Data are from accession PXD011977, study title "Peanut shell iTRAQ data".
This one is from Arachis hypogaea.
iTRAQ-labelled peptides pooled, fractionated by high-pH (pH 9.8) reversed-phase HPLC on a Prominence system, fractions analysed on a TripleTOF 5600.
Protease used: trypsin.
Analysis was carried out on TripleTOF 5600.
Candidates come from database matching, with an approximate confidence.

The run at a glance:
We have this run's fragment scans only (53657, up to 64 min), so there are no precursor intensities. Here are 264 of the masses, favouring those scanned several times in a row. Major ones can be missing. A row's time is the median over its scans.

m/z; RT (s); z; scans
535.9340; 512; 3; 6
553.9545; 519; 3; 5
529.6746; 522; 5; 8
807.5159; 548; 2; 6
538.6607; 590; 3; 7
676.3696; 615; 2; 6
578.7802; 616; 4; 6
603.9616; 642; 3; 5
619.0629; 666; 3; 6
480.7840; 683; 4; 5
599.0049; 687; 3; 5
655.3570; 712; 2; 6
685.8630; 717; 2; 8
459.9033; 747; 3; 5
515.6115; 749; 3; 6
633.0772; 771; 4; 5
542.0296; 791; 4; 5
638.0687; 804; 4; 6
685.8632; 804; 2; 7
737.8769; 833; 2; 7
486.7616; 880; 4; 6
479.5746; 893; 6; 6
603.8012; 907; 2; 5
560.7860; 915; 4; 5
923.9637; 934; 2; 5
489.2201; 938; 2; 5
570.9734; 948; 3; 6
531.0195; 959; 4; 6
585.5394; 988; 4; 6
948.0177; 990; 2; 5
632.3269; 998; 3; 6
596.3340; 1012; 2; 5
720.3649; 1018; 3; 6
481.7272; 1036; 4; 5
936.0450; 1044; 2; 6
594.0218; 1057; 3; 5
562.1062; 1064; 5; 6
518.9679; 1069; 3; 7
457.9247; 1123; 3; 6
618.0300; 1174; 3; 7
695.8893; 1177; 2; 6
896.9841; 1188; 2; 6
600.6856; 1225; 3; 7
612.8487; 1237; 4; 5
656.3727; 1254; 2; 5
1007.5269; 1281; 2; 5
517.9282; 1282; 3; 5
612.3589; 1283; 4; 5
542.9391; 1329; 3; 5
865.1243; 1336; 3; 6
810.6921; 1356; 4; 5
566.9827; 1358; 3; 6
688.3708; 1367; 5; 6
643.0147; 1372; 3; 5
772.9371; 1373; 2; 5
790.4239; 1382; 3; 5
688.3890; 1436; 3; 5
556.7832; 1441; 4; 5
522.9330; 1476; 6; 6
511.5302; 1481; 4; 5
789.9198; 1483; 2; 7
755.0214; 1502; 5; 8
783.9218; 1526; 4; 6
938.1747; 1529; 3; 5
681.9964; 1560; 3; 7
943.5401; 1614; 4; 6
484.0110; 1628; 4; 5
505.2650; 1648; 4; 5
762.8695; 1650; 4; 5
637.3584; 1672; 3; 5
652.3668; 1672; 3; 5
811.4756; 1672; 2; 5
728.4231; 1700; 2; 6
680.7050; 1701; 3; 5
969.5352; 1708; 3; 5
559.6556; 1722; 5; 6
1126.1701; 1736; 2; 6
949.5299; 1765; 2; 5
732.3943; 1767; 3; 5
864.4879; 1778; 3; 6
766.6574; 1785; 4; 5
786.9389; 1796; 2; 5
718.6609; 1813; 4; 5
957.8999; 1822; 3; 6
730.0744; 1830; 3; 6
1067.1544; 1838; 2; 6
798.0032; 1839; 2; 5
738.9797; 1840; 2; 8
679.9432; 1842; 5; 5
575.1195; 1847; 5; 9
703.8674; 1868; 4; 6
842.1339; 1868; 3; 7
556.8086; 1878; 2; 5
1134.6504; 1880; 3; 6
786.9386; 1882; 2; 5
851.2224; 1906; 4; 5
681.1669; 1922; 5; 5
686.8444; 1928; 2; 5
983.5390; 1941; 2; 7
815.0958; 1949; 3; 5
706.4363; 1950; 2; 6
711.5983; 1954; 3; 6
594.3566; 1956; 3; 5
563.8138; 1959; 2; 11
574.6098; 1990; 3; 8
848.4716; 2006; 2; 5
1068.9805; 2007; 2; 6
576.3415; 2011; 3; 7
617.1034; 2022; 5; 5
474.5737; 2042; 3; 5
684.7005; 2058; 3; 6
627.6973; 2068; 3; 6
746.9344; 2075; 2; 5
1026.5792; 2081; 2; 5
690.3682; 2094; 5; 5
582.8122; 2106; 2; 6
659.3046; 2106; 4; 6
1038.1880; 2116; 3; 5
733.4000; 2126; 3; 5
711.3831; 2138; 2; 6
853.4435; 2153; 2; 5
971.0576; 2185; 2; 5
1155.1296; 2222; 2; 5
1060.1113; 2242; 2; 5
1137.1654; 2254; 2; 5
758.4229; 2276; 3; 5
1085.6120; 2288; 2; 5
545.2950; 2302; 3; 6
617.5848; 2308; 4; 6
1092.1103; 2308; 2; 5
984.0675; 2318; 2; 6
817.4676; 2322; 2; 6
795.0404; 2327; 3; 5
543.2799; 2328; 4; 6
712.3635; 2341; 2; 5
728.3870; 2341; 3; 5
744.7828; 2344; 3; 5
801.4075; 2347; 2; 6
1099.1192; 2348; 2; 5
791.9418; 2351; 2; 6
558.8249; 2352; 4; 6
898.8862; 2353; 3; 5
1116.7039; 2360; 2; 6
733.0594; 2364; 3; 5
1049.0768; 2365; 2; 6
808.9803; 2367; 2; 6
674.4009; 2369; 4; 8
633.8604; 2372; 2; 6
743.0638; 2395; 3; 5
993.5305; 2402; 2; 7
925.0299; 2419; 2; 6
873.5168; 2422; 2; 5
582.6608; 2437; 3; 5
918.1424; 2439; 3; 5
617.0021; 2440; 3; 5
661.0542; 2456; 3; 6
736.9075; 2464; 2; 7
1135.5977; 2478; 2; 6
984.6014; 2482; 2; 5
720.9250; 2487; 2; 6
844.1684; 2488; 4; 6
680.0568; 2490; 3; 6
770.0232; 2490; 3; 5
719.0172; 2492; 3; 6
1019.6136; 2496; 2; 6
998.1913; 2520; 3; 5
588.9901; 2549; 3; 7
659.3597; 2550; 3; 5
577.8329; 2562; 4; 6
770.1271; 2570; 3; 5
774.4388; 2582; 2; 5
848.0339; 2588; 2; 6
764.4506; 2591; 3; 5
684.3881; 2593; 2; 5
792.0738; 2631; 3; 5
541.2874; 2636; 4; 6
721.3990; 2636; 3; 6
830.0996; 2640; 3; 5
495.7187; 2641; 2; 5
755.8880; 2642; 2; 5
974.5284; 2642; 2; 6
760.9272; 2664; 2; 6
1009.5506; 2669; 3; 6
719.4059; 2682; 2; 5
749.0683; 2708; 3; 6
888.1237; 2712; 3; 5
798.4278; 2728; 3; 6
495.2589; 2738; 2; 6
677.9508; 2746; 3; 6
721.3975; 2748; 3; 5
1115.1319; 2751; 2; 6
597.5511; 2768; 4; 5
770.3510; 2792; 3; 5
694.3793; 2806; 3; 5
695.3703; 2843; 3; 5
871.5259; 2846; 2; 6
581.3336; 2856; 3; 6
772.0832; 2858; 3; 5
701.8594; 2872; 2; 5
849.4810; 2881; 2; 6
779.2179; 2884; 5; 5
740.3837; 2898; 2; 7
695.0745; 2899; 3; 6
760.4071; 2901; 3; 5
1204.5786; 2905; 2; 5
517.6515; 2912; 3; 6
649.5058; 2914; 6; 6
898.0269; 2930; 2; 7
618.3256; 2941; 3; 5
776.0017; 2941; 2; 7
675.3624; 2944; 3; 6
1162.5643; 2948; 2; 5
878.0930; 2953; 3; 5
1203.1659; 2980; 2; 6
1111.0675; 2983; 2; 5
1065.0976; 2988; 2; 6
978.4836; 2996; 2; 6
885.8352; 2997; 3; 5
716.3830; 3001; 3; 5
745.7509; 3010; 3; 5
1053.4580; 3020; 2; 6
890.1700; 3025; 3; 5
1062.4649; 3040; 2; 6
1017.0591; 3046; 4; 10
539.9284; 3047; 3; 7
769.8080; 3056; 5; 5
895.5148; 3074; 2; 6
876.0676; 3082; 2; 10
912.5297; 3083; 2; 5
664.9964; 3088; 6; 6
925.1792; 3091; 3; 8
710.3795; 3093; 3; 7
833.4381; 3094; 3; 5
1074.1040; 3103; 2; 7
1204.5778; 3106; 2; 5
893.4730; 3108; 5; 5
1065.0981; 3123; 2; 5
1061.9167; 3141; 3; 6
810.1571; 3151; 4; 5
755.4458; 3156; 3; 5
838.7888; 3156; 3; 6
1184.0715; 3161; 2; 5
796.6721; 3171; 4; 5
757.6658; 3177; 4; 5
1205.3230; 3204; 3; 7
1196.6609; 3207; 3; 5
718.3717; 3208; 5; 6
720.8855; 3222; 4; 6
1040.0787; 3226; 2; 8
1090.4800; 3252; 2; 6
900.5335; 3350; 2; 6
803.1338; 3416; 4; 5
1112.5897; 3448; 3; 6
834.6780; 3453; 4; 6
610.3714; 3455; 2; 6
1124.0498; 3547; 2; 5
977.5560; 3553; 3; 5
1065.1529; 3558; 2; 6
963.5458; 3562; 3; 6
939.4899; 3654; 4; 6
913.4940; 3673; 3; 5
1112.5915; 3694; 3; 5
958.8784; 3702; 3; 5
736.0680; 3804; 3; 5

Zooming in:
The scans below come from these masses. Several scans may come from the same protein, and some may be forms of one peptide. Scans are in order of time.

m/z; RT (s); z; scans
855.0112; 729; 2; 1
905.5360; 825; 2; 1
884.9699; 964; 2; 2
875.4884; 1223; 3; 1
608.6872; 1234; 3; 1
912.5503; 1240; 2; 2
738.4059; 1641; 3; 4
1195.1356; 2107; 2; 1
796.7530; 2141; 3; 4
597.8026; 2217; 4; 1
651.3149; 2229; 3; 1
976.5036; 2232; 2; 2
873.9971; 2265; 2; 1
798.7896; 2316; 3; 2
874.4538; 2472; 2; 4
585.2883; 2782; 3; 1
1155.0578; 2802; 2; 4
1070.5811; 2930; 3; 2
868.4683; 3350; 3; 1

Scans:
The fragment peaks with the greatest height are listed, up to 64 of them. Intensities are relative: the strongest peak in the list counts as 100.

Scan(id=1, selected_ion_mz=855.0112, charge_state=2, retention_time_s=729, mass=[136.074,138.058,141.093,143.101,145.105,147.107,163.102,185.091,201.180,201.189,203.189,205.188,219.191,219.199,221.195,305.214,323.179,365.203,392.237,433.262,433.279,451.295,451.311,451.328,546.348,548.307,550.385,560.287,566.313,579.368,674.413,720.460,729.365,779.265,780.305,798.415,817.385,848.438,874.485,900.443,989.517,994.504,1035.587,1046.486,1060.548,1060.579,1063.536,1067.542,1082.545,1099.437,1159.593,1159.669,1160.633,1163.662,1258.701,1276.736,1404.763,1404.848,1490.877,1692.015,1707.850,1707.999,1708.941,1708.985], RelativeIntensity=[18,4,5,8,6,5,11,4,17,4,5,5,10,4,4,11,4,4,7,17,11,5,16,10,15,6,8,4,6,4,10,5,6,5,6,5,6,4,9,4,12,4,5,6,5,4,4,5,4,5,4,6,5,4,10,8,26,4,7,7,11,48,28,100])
Annotated peaks:
- 451.311: y1
- 546.348: b2
- 989.517: b6
- 433.279: b1
- 305.214: intact tag
- 1258.701: b9
- 674.413: b3
- 874.485: b5
- 1276.736: y9
- 550.385: y2
- 1060.548: b7
- 1035.587: y7
- 1163.662: y8
Putative IDs:
1. [iTRAQ8plex]-QLQAEDAVVK[iTRAQ8plex], firm, 99%

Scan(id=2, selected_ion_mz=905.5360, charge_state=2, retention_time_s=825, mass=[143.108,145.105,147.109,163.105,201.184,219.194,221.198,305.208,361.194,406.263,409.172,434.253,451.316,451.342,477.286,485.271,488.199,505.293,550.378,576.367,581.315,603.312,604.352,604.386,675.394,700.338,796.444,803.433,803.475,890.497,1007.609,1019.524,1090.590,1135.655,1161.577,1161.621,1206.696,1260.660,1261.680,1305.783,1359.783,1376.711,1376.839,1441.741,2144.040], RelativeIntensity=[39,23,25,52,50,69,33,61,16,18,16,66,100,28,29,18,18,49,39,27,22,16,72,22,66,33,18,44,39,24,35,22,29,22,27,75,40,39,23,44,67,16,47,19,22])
Annotated peaks:
- 451.316: y1
- 1161.621: b9
- 604.352: b3
- 1359.783: y11-NH3
- 434.253: b1
- 675.394: b4
- 505.293: b2
- 1305.783: y10
- 1206.696: y9
- 1260.660: b10
- 550.378: y2
- 1007.609: y7
- 477.286: a2
- 1090.590: b8
- 576.367: a3
- 890.497: b6
- 1019.524: b7
- 1135.655: y8
- 406.263: a1
Putative IDs:
1. [iTRAQ8plex]-EAVAQSEAAVVK[iTRAQ8plex], firm, 99%

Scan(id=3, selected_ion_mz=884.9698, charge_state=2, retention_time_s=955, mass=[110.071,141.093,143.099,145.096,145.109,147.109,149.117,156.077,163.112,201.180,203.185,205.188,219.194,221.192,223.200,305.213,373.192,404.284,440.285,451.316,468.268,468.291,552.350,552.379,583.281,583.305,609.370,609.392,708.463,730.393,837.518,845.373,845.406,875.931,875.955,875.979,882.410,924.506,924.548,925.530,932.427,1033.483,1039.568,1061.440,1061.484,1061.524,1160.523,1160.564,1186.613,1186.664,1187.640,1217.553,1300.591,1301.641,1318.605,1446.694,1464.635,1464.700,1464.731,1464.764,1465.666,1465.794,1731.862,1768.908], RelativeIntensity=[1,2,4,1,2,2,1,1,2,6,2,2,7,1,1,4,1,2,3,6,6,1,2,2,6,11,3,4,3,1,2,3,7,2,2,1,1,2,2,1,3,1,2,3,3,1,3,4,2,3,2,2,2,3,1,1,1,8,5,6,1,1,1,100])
Annotated peaks:
- 1768.908: parent
- 583.305: b2
- 845.406: b4
- 451.316: y1
- 468.268: b1
- 609.392: y3
- 305.213: intact tag
- 1160.523: b7
- 1301.641: y9
- 1061.484: b6
- 932.427: b5
- 708.463: y4
- 440.285: a1
- 1217.553: b8
- 1300.591: b9-H2O
- 924.548: y6
- 875.955: parent-H2O++
- 1186.613: y8
- 1039.568: y7
- 1318.605: b9
Putative IDs:
1. [iTRAQ8plex]-YDFDSEVGTK[iTRAQ8plex], firm, 99%

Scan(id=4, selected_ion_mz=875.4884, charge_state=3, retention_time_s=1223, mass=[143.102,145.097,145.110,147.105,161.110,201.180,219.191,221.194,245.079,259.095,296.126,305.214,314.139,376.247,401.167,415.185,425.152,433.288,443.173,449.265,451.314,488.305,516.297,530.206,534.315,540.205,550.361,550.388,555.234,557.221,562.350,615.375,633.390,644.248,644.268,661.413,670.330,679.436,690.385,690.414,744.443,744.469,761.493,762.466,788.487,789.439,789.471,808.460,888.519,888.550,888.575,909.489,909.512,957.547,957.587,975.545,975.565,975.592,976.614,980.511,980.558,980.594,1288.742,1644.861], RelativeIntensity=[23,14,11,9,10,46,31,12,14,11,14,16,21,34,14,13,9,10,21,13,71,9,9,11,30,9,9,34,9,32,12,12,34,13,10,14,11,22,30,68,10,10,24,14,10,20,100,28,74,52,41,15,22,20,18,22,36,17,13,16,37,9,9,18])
Annotated peaks:
- 789.471: b6
- 451.314: y1
- 690.414: b5
- 888.550: b7
- 980.558: y6
- 975.565: b8
- 376.247: b1
- 550.388: y2
- 633.390: b4
- 534.315: b3
- 808.460: y4
- 909.512: y5
- 679.436: y3
- 443.173: internal-PTDE
- 957.547: b8-H2O
- 1644.861: b14
- 909.489: y14-H2O++
- 661.413: y3-H2O
- 401.167: internal-SPTD
- 615.375: b4-H2O
- 516.297: b3-H2O
Putative IDs:
1. [iTRAQ8plex]-AGTVGVVSPTDENIATEEVK[iTRAQ8plex], firm, 99%

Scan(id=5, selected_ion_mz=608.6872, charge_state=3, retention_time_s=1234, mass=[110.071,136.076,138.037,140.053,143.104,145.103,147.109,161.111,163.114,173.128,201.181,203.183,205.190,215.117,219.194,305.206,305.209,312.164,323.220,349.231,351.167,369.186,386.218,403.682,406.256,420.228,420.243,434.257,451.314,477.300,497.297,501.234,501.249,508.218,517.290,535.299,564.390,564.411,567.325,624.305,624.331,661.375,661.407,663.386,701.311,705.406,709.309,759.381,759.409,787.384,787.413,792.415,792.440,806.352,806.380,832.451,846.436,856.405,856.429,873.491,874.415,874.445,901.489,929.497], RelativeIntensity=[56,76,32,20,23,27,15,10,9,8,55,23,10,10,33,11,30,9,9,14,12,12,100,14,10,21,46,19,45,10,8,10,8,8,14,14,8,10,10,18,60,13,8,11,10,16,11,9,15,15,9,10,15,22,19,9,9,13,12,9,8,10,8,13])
Annotated peaks:
- 110.071: imm. H
- 451.314: y1
- 705.406: b4
- 792.440: b5
- 929.497: b6
- 477.300: b2
- 564.411: y2
- 406.256: b1
Putative IDs:
1. [iTRAQ8plex]-TAIDSHAFLLK[iTRAQ8plex], good, 90%

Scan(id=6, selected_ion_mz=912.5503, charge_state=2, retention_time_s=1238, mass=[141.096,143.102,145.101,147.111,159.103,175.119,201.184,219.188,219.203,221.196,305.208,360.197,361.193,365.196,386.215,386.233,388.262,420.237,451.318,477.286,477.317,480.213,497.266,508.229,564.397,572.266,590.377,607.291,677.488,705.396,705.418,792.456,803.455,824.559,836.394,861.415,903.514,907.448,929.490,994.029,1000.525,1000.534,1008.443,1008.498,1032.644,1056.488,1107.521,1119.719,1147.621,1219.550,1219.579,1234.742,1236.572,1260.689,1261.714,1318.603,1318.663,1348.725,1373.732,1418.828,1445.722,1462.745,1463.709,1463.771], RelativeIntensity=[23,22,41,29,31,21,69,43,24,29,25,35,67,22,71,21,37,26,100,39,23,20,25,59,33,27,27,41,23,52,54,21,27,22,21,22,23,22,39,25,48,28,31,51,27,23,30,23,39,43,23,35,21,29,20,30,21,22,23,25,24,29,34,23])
Same neutral mass as scan 5, at another charge and at about the same time. The peaks in common include scan 5's b4, b6, y1 and y2.
Annotated peaks:
- 451.318: y1
- 705.418: b4
- 929.490: b6
- 1147.621: b8
- 564.397: y2
- 1260.689: b9
- 1000.534: b7
- 590.377: b3
- 1032.644: y6
- 1418.828: y10
- 677.488: y3
- 824.559: y4
Putative IDs:
1. [iTRAQ8plex]-TAIDSHAFLLK[iTRAQ8plex], firm, 99%

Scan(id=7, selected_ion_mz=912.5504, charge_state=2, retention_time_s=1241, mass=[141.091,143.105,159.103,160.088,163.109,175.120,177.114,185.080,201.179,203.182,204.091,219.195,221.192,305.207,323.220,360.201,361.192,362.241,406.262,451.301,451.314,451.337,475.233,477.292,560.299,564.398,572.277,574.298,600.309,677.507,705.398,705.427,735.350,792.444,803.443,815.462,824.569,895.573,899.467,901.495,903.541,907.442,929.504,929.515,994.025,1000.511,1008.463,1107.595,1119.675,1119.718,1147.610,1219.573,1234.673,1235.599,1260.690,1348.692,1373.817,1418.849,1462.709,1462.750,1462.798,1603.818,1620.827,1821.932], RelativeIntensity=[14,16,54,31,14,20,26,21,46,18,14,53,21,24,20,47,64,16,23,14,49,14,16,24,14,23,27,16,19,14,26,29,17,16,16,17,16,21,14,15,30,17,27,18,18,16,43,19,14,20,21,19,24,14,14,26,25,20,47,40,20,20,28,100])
Same precursor as scan 6 and at about the same time. The peaks in common include that scan's b6, b8, b9, y1, y2, y4 and y10.
Annotated peaks:
- 451.314: y1
- 903.541: parent-H2O++
- 929.504: b6
- 705.398: b4
- 477.292: b2
- 406.262: b1
- 564.398: y2
- 1147.610: b8
- 1418.849: y10
- 792.444: b5
- 824.569: y4
- 574.298: b8++
- 1260.690: b9
- 1119.675: y7
Putative IDs:
1. [iTRAQ8plex]-TAIDSHAFLLK[iTRAQ8plex], firm, 99%

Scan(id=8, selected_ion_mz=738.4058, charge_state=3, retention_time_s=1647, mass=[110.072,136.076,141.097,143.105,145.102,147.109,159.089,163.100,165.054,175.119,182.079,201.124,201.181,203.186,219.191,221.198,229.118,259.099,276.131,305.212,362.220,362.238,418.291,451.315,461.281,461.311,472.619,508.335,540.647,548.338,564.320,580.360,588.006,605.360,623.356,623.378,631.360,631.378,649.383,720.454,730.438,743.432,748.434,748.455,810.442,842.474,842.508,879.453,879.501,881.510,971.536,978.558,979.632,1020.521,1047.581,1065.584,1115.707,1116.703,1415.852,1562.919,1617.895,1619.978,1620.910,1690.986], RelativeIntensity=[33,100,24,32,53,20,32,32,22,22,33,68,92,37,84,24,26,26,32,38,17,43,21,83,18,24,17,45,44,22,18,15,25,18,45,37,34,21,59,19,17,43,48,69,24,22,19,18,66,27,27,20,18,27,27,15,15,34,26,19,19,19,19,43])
Annotated peaks:
- 136.076: imm. Y
- 451.315: y1
- 748.455: b5
- 879.501: b6
- 649.383: b4
- 623.356: y3
- 508.335: y2
- 362.238: b1
- 305.212: intact tag
- 159.089: imm. W
- 1047.581: b8-H2O
- 461.311: b2
- 548.338: b3
- 631.378: b4-H2O
- 978.558: b7
- 720.454: a5
- 879.453: y5-NH3
- 605.360: y3-H2O
- 730.438: b5-H2O
- 1065.584: b8
Putative IDs:
1. [iTRAQ8plex]-GVSTVMVSYSSWN[Deamidated]GK[iTRAQ8plex] via the M+2 peak, good, 85%
2. [iTRAQ8plex]-GVSTVMVSYSSWNGK[iTRAQ8plex] via the M+3 peak, speculative, 5%

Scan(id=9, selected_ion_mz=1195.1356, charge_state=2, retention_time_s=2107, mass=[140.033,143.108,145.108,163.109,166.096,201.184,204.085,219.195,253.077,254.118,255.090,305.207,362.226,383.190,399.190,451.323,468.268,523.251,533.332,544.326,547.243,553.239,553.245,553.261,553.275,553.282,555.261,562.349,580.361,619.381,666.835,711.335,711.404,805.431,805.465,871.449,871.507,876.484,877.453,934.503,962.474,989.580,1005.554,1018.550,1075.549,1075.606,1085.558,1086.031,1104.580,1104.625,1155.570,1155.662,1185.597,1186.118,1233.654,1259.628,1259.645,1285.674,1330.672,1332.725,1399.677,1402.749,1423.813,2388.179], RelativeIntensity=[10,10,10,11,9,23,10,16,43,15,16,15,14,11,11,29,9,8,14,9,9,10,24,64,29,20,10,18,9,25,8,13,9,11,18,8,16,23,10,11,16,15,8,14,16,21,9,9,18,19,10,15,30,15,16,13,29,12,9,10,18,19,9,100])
Annotated peaks:
- 1185.597: parent-H2O++
- 451.323: y1
- 619.381: b4
- 876.484: b6
- 562.349: b3
- 1104.580: b8
- 805.465: b5
- 1399.677: y9
- 1233.654: b9
- 1186.118: parent-NH3++
- 989.580: b7
- 1018.550: y6
- 580.361: y2
Putative IDs:
1. [iTRAQ8plex]-GSLGWAIDEHFGSFEK[iTRAQ8plex] via the M+1 peak, firm, 99%

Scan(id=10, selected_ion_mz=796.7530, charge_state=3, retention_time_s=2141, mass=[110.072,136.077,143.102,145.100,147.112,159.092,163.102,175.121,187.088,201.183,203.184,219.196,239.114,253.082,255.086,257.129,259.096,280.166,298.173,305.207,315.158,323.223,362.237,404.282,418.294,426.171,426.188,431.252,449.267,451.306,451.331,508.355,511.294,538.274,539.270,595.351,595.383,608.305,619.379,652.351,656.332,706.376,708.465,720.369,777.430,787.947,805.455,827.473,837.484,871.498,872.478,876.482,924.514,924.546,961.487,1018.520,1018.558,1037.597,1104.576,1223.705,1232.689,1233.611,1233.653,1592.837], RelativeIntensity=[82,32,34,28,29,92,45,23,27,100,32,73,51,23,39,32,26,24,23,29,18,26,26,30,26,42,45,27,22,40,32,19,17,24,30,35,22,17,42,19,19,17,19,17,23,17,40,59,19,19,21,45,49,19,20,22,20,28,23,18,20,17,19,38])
Annotated peaks:
- 159.092: imm. W
- 110.072: imm. H
- 876.482: b6
- 619.379: b4
- 805.455: b5
- 431.252: b2-H2O
- 362.237: b1
- 449.267: b2
- 1018.558: y6
- 961.487: y14-H2O++
- 871.498: y5
- 1233.653: b9
Putative IDs:
1. [iTRAQ8plex]-GSLGWAIDEHFGSFEK[iTRAQ8plex], firm, 99%

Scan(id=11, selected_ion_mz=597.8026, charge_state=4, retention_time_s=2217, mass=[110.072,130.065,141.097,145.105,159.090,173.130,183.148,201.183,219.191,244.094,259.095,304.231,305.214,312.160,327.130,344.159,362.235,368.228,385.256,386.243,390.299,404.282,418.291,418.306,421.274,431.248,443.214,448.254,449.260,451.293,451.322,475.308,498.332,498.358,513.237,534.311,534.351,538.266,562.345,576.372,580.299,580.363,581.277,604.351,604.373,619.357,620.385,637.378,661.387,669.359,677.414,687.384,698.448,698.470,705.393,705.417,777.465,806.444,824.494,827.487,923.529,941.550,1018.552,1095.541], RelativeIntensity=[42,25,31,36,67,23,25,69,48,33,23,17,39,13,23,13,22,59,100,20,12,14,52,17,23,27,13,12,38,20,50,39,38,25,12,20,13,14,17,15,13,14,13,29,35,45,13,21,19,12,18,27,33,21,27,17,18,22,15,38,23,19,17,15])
Same neutral mass as scan 10, at another charge. Recurring here: that scan's b1, b2 and y6.
Annotated peaks:
- 159.090: imm. W
- 451.322: y1
- 110.072: imm. H
- 305.214: intact tag
- 449.260: b2
- 431.248: b2-H2O
- 421.274: a2
- 362.235: b1
- 562.345: b3
- 1018.552: y6
- 580.363: y2
- 534.351: a3
Putative IDs:
1. [iTRAQ8plex]-GSLGWAIDEHFGSFEK[iTRAQ8plex], good, 90%

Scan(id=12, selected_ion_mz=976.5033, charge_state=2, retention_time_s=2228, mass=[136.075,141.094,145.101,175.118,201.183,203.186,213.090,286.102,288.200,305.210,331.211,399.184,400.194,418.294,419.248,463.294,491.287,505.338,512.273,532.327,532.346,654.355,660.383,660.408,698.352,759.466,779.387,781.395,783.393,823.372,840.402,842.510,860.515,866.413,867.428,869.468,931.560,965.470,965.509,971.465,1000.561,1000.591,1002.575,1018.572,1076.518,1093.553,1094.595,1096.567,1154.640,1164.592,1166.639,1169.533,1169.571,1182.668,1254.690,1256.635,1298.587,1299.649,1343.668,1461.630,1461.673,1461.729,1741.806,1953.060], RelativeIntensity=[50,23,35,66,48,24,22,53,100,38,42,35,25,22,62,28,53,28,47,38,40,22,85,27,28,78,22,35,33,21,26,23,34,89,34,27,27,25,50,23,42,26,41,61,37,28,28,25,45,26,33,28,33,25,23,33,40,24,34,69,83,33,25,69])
Annotated peaks:
- 1461.673: y13
- 175.118: y1
- 491.287: b1
- 136.075: imm. Y
- 331.211: y3
- 1298.587: y12
- 781.395: y7
- 1169.571: y11
- 783.393: b3
- 463.294: a1
- 971.465: b5
- 654.355: b2
Putative IDs:
1. [iTRAQ8plex]-WYEGMLSTGYEGVR, firm, 99%

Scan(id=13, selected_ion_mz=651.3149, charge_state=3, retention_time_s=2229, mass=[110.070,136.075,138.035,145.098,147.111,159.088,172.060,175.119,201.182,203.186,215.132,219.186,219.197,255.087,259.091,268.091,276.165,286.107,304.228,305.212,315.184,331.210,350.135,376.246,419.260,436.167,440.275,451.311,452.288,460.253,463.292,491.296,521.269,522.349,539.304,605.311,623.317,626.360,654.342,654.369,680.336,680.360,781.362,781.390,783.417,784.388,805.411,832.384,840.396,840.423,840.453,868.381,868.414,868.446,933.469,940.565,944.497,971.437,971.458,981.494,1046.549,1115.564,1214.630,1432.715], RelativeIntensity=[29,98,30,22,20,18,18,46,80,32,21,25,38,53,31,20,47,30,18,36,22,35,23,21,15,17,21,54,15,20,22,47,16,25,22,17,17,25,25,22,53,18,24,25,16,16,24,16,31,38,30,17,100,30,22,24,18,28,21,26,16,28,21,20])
Same neutral mass as scan 12, at another charge and at about the same time. Shared peaks include scan 12's b1, b5, y1, y3 and y7.
Annotated peaks:
- 868.414: y8
- 136.075: imm. Y
- 680.336: y6
- 491.296: b1
- 175.119: y1
- 840.423: b4
- 305.212: intact tag
- 331.210: y3
- 981.494: y9
- 781.390: y7
- 626.360: a2
- 350.135: internal-YEG
- 463.292: a1
- 971.458: b5
- 460.253: y4
- 623.317: y5
- 605.311: y5-H2O
Putative IDs:
1. [iTRAQ8plex]-WYEGMLSTGYEGVR, firm, 99%

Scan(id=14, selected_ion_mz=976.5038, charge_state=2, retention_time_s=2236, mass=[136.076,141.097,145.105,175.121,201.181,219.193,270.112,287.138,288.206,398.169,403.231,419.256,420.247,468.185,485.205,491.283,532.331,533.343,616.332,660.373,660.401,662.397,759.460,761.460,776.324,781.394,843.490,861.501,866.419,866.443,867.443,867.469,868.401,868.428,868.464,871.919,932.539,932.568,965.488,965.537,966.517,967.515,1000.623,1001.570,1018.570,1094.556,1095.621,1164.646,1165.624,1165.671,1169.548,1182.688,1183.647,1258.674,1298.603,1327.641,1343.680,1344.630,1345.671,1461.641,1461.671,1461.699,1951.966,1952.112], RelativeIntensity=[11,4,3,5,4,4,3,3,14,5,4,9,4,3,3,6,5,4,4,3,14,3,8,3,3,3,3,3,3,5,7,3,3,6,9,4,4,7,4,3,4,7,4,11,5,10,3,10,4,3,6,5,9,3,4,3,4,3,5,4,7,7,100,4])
Same precursor as scan 12 and at about the same time. The peaks in common include that scan's b1, y1, y7, y11, y12 and y13.
Annotated peaks:
- 1951.966: parent
- 136.076: imm. Y
- 1461.671: y13
- 868.428: y8
- 491.283: b1
- 1169.548: y11
- 175.121: y1
- 1298.603: y12
- 781.394: y7
Putative IDs:
1. [iTRAQ8plex]-WYEGMLSTGYEGVR, good, 90%

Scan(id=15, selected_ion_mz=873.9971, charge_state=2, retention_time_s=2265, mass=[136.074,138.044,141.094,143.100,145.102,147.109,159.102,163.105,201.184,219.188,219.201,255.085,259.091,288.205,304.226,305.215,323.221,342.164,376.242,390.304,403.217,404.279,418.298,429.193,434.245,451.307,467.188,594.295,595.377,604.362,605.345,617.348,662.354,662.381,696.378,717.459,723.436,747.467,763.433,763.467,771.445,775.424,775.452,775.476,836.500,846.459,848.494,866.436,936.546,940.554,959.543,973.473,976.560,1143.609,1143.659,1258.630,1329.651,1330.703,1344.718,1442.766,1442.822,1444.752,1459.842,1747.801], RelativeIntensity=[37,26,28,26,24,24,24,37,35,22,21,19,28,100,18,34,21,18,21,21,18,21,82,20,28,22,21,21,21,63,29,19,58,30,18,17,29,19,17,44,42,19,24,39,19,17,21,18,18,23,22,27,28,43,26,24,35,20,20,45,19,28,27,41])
Annotated peaks:
- 288.205: y2
- 418.298: b1
- 604.362: b3
- 1442.766: b11-NH3
- 1143.609: y10
- 771.445: y7
- 305.215: intact tag
- 976.560: b6
- 1258.630: y11
- 848.494: b5
- 390.304: a1
- 717.459: b4
Putative IDs:
1. [iTRAQ8plex]-LADIMQPATVDIR, firm, 99%

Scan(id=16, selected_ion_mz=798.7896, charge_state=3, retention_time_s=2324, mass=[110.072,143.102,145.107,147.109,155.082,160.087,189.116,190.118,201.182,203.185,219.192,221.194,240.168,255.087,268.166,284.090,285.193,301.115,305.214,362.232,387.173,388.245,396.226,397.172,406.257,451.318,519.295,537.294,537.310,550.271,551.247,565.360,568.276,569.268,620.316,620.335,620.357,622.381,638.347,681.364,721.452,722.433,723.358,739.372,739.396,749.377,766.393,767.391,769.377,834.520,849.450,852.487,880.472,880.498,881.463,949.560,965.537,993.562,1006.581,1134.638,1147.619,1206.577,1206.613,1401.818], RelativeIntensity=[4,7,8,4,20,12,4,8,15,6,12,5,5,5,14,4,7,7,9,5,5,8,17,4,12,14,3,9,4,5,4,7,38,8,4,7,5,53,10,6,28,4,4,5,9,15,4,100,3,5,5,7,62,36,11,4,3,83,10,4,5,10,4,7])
Annotated peaks:
- 767.391: b4
- 993.562: b6
- 880.472: b5
- 622.381: y3
- 568.276: internal-PGLQGD
- 721.452: y4
- 155.082: internal-PG
- 396.226: internal-PGLQ
- 749.377: b4-H2O
- 451.318: y1
- 268.166: internal-IPG
- 406.257: b1
- 1006.581: y7
- 638.347: b3
- 739.396: a4
- 537.294: b2
- 305.214: intact tag
- 620.335: b3-H2O
- 301.115: internal-QGD
- 565.360: y2
- 1147.619: b8
- 949.560: y6
- 1134.638: y8
- 519.295: b2-H2O
Putative IDs:
1. [iTRAQ8plex]-TMTEIIPGLQGDIVGNK[iTRAQ8plex], firm, 99%

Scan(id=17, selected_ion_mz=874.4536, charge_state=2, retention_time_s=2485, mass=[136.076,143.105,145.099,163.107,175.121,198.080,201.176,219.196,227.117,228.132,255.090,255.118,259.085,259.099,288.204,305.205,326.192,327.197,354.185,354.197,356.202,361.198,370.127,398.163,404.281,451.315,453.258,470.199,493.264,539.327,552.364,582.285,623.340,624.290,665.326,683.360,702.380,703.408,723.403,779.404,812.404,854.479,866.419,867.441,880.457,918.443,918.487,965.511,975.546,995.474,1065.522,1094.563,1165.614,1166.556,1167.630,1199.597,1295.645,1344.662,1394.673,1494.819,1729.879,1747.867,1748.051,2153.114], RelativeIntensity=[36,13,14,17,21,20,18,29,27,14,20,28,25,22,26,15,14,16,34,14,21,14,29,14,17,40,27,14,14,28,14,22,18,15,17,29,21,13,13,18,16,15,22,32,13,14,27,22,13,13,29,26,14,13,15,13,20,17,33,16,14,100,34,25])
Annotated peaks:
- 539.327: y5
- 1094.563: b7
- 866.419: b5
- 175.121: y1
- 779.404: b4
Putative IDs:
1. [iTRAQ8plex]-C[Carbamidomethyl]SNISDIDPVPAR, tentative, 45%

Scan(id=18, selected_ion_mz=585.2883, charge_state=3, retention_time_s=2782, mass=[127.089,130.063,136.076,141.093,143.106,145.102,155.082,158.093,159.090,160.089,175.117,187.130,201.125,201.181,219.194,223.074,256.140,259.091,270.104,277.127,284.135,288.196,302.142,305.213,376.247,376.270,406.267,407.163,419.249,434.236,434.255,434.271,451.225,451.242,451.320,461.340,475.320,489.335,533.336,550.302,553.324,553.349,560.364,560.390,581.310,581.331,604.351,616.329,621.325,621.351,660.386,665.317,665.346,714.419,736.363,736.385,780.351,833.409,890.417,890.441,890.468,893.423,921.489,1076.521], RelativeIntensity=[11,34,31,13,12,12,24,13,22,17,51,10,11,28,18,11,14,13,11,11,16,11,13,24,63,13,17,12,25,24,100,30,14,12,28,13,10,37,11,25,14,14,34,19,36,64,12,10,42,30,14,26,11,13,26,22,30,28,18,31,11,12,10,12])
Annotated peaks:
- 434.255: b1
- 581.331: b2
- 175.117: y1
- 621.325: y5
- 890.441: y8
- 833.409: y7
- 736.363: y6
- 305.213: intact tag
- 159.090: imm. W
- 406.267: a1
- 553.324: a2
- 451.225: y3
- 158.093: y1-NH3
- 1076.521: y9
- 921.489: b5
Putative IDs:
1. [iTRAQ8plex]-EFPWGPDGLFER, firm, 99%

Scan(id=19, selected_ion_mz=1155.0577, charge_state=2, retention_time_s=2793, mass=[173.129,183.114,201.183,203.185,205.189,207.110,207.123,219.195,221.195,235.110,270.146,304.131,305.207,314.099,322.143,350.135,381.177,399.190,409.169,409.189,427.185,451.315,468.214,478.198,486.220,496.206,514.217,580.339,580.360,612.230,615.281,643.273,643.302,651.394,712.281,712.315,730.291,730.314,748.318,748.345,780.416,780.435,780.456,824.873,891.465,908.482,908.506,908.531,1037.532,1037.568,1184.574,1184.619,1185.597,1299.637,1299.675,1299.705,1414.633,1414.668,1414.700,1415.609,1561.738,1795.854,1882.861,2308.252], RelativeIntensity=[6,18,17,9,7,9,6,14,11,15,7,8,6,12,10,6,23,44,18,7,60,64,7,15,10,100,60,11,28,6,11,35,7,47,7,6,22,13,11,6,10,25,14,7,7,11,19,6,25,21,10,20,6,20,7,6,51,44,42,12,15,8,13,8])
Annotated peaks:
- 451.315: y1
- 1414.633: b10
- 643.273: y8++
- 580.360: y2
- 780.435: y4
- 1184.574: b8
Putative IDs:
1. [iTRAQ8plex]-VSADYSPC[Carbamidomethyl]DDDAEEK[iTRAQ8plex], good, 90%

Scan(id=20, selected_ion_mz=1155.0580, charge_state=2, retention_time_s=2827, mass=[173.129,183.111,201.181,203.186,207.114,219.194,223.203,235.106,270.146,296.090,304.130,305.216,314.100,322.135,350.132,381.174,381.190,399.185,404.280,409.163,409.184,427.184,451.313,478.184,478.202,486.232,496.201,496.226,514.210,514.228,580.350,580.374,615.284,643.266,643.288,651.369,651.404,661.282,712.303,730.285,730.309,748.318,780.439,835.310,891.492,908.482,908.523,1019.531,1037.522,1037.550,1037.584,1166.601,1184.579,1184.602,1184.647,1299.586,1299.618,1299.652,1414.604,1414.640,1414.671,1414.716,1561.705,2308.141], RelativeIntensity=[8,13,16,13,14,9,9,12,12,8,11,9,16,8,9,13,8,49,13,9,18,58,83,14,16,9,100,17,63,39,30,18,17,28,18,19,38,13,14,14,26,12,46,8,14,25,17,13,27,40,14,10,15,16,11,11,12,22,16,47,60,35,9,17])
The same precursor as scan 19. Recurring here: that scan's b8, b10, y1, y2, y4 and y8++.
Annotated peaks:
- 451.313: y1
- 780.439: y4
- 580.350: y2
- 643.288: y8++
- 1414.604: b10
- 1184.579: b8
- 404.280: b1
- 1299.586: b9
Putative IDs:
1. [iTRAQ8plex]-VSADYSPC[Carbamidomethyl]DDDAEEK[iTRAQ8plex], firm, 99%

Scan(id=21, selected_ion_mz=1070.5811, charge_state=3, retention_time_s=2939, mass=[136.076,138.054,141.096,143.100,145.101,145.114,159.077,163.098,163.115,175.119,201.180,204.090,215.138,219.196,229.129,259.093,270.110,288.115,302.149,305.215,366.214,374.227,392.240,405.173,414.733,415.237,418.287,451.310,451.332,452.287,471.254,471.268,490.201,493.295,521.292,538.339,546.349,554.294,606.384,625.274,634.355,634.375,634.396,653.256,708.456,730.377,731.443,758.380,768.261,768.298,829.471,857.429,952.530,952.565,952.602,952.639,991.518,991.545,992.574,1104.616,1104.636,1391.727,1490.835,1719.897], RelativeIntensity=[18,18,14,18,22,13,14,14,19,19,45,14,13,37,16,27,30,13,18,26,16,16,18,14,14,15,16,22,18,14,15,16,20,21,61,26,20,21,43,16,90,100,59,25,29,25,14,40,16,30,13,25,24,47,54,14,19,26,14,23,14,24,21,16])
Annotated peaks:
- 634.375: b3
- 521.292: b2
- 634.396: y3-NH3
- 952.565: y6
- 606.384: a3
- 708.456: y4
- 538.339: y2
- 991.545: b6
- 653.256: internal-PGDYGY
- 1391.727: b10
- 1104.616: b7
- 451.310: y1
- 493.295: a2
- 392.240: b1
- 302.149: internal-PFG
- 136.076: imm. Y
- 471.254: internal-IPPY
- 288.115: internal-TGE
Putative IDs:
1. [iTRAQ8plex]-SEIPPYLTGEVPGDYGYDPFGLSK[iTRAQ8plex], good, 90%

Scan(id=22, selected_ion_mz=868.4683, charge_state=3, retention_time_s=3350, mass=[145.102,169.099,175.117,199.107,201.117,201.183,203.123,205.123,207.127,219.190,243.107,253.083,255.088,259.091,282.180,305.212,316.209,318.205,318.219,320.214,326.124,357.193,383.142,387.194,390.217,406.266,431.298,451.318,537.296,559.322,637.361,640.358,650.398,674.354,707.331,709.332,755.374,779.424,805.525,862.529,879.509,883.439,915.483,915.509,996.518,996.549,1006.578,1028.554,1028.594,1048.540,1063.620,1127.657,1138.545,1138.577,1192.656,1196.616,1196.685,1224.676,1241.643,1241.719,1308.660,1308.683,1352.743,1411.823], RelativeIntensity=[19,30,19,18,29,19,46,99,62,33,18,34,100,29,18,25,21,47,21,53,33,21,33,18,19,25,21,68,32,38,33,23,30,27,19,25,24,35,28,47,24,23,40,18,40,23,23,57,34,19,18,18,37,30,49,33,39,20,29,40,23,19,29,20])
Annotated peaks:
- 996.518: y8
- 1138.545: b7
- 779.424: b4
- 1196.616: y10
- 537.296: b2
- 1352.743: y12
- 305.212: intact tag
- 406.266: b1
- 755.374: y6
- 883.439: y7
- 1308.660: b9
- 640.358: y5
- 175.117: y1
- 390.217: y3
Putative IDs:
1. [iTRAQ8plex]-TMLETEELGVSILQDLHSQR, firm, 99%

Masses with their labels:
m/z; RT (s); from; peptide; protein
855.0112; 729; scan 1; [iTRAQ8plex]-QLQAEDAVVK[iTRAQ8plex]; Small ribosomal subunit protein bS1c (A0A444ZEA1)
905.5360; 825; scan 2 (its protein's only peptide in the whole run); [iTRAQ8plex]-EAVAQSEAAVVK[iTRAQ8plex]; NADH:ubiquinone reductase (non-electrogenic) (A0A445E8H6) (rests on one peptide)
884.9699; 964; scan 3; [iTRAQ8plex]-YDFDSEVGTK[iTRAQ8plex]; Small ribosomal subunit protein bS1c (A0A444ZEA1)
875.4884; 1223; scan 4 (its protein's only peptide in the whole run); [iTRAQ8plex]-AGTVGVVSPTDENIATEEVK[iTRAQ8plex]; Low-temperature-induced 65 kDa protein (A0A445BG34) (rests on one peptide)
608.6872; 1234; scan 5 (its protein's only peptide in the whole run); [iTRAQ8plex]-TAIDSHAFLLK[iTRAQ8plex]; Carboxypeptidase (A0A444XDS2) (rests on one peptide)
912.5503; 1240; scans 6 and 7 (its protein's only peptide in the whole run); [iTRAQ8plex]-TAIDSHAFLLK[iTRAQ8plex]; Carboxypeptidase (A0A444XDS2) (rests on one peptide)
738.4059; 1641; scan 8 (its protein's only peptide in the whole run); [iTRAQ8plex]-GVSTVMVSYSSWN[Deamidated]GK[iTRAQ8plex] via the M+2 peak; beta-glucosidase (A0A444YE88) (rests on one peptide)
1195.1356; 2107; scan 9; [iTRAQ8plex]-GSLGWAIDEHFGSFEK[iTRAQ8plex] via the M+1 peak; Superoxide dismutase (A0A444X4W6)
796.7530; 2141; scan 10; [iTRAQ8plex]-GSLGWAIDEHFGSFEK[iTRAQ8plex]; Superoxide dismutase (A0A444X4W6)
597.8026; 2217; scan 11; [iTRAQ8plex]-GSLGWAIDEHFGSFEK[iTRAQ8plex]; Superoxide dismutase (A0A444X4W6)
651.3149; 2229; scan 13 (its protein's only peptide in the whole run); [iTRAQ8plex]-WYEGMLSTGYEGVR; magnesium chelatase (A0A445AIA6) (rests on one peptide)
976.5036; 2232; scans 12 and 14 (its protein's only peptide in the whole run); [iTRAQ8plex]-WYEGMLSTGYEGVR; magnesium chelatase (A0A445AIA6) (rests on one peptide)
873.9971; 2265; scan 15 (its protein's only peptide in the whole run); [iTRAQ8plex]-LADIMQPATVDIR; DNA (cytosine-5)-methyltransferase (A0A445D584) (rests on one peptide)
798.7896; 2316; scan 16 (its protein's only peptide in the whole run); [iTRAQ8plex]-TMTEIIPGLQGDIVGNK[iTRAQ8plex]; beta-glucosidase (A0A444YE88) (rests on one peptide)
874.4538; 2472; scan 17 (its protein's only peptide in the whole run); [iTRAQ8plex]-C[Carbamidomethyl]SNISDIDPVPAR (only a guess); Zinc finger PHD-type domain-containing protein (A0A445BIT0), if the peptide is right (rests on one peptide)
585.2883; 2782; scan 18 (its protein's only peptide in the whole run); [iTRAQ8plex]-EFPWGPDGLFER; Cytochrome c oxidase subunit 6a (A0A445ESJ1) (rests on one peptide)
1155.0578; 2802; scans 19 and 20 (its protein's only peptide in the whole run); [iTRAQ8plex]-VSADYSPC[Carbamidomethyl]DDDAEEK[iTRAQ8plex]; Alpha-glucosidase (A0A444YHR8) (rests on one peptide)
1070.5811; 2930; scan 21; [iTRAQ8plex]-SEIPPYLTGEVPGDYGYDPFGLSK[iTRAQ8plex]; Chlorophyll a-b binding protein, chloroplastic (A0A444YY35)
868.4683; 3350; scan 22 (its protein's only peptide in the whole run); [iTRAQ8plex]-TMLETEELGVSILQDLHSQR; Vesicle transport v-SNARE N-terminal domain-containing protein (A0A445B322) (rests on one peptide)

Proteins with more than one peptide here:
- Scans 1 and 3: 2 peptides of Small ribosomal subunit protein bS1c (Ahy_B04g070038, A0A444ZEA1). These scans cover residues 114-123 and 204-213 of its 437 residues.
- Scans 8 and 16: 2 peptides of beta-glucosidase (Ahy_B07g088346, A0A444YE88). These scans cover residues 198-214 and 271-285 of its 630 residues.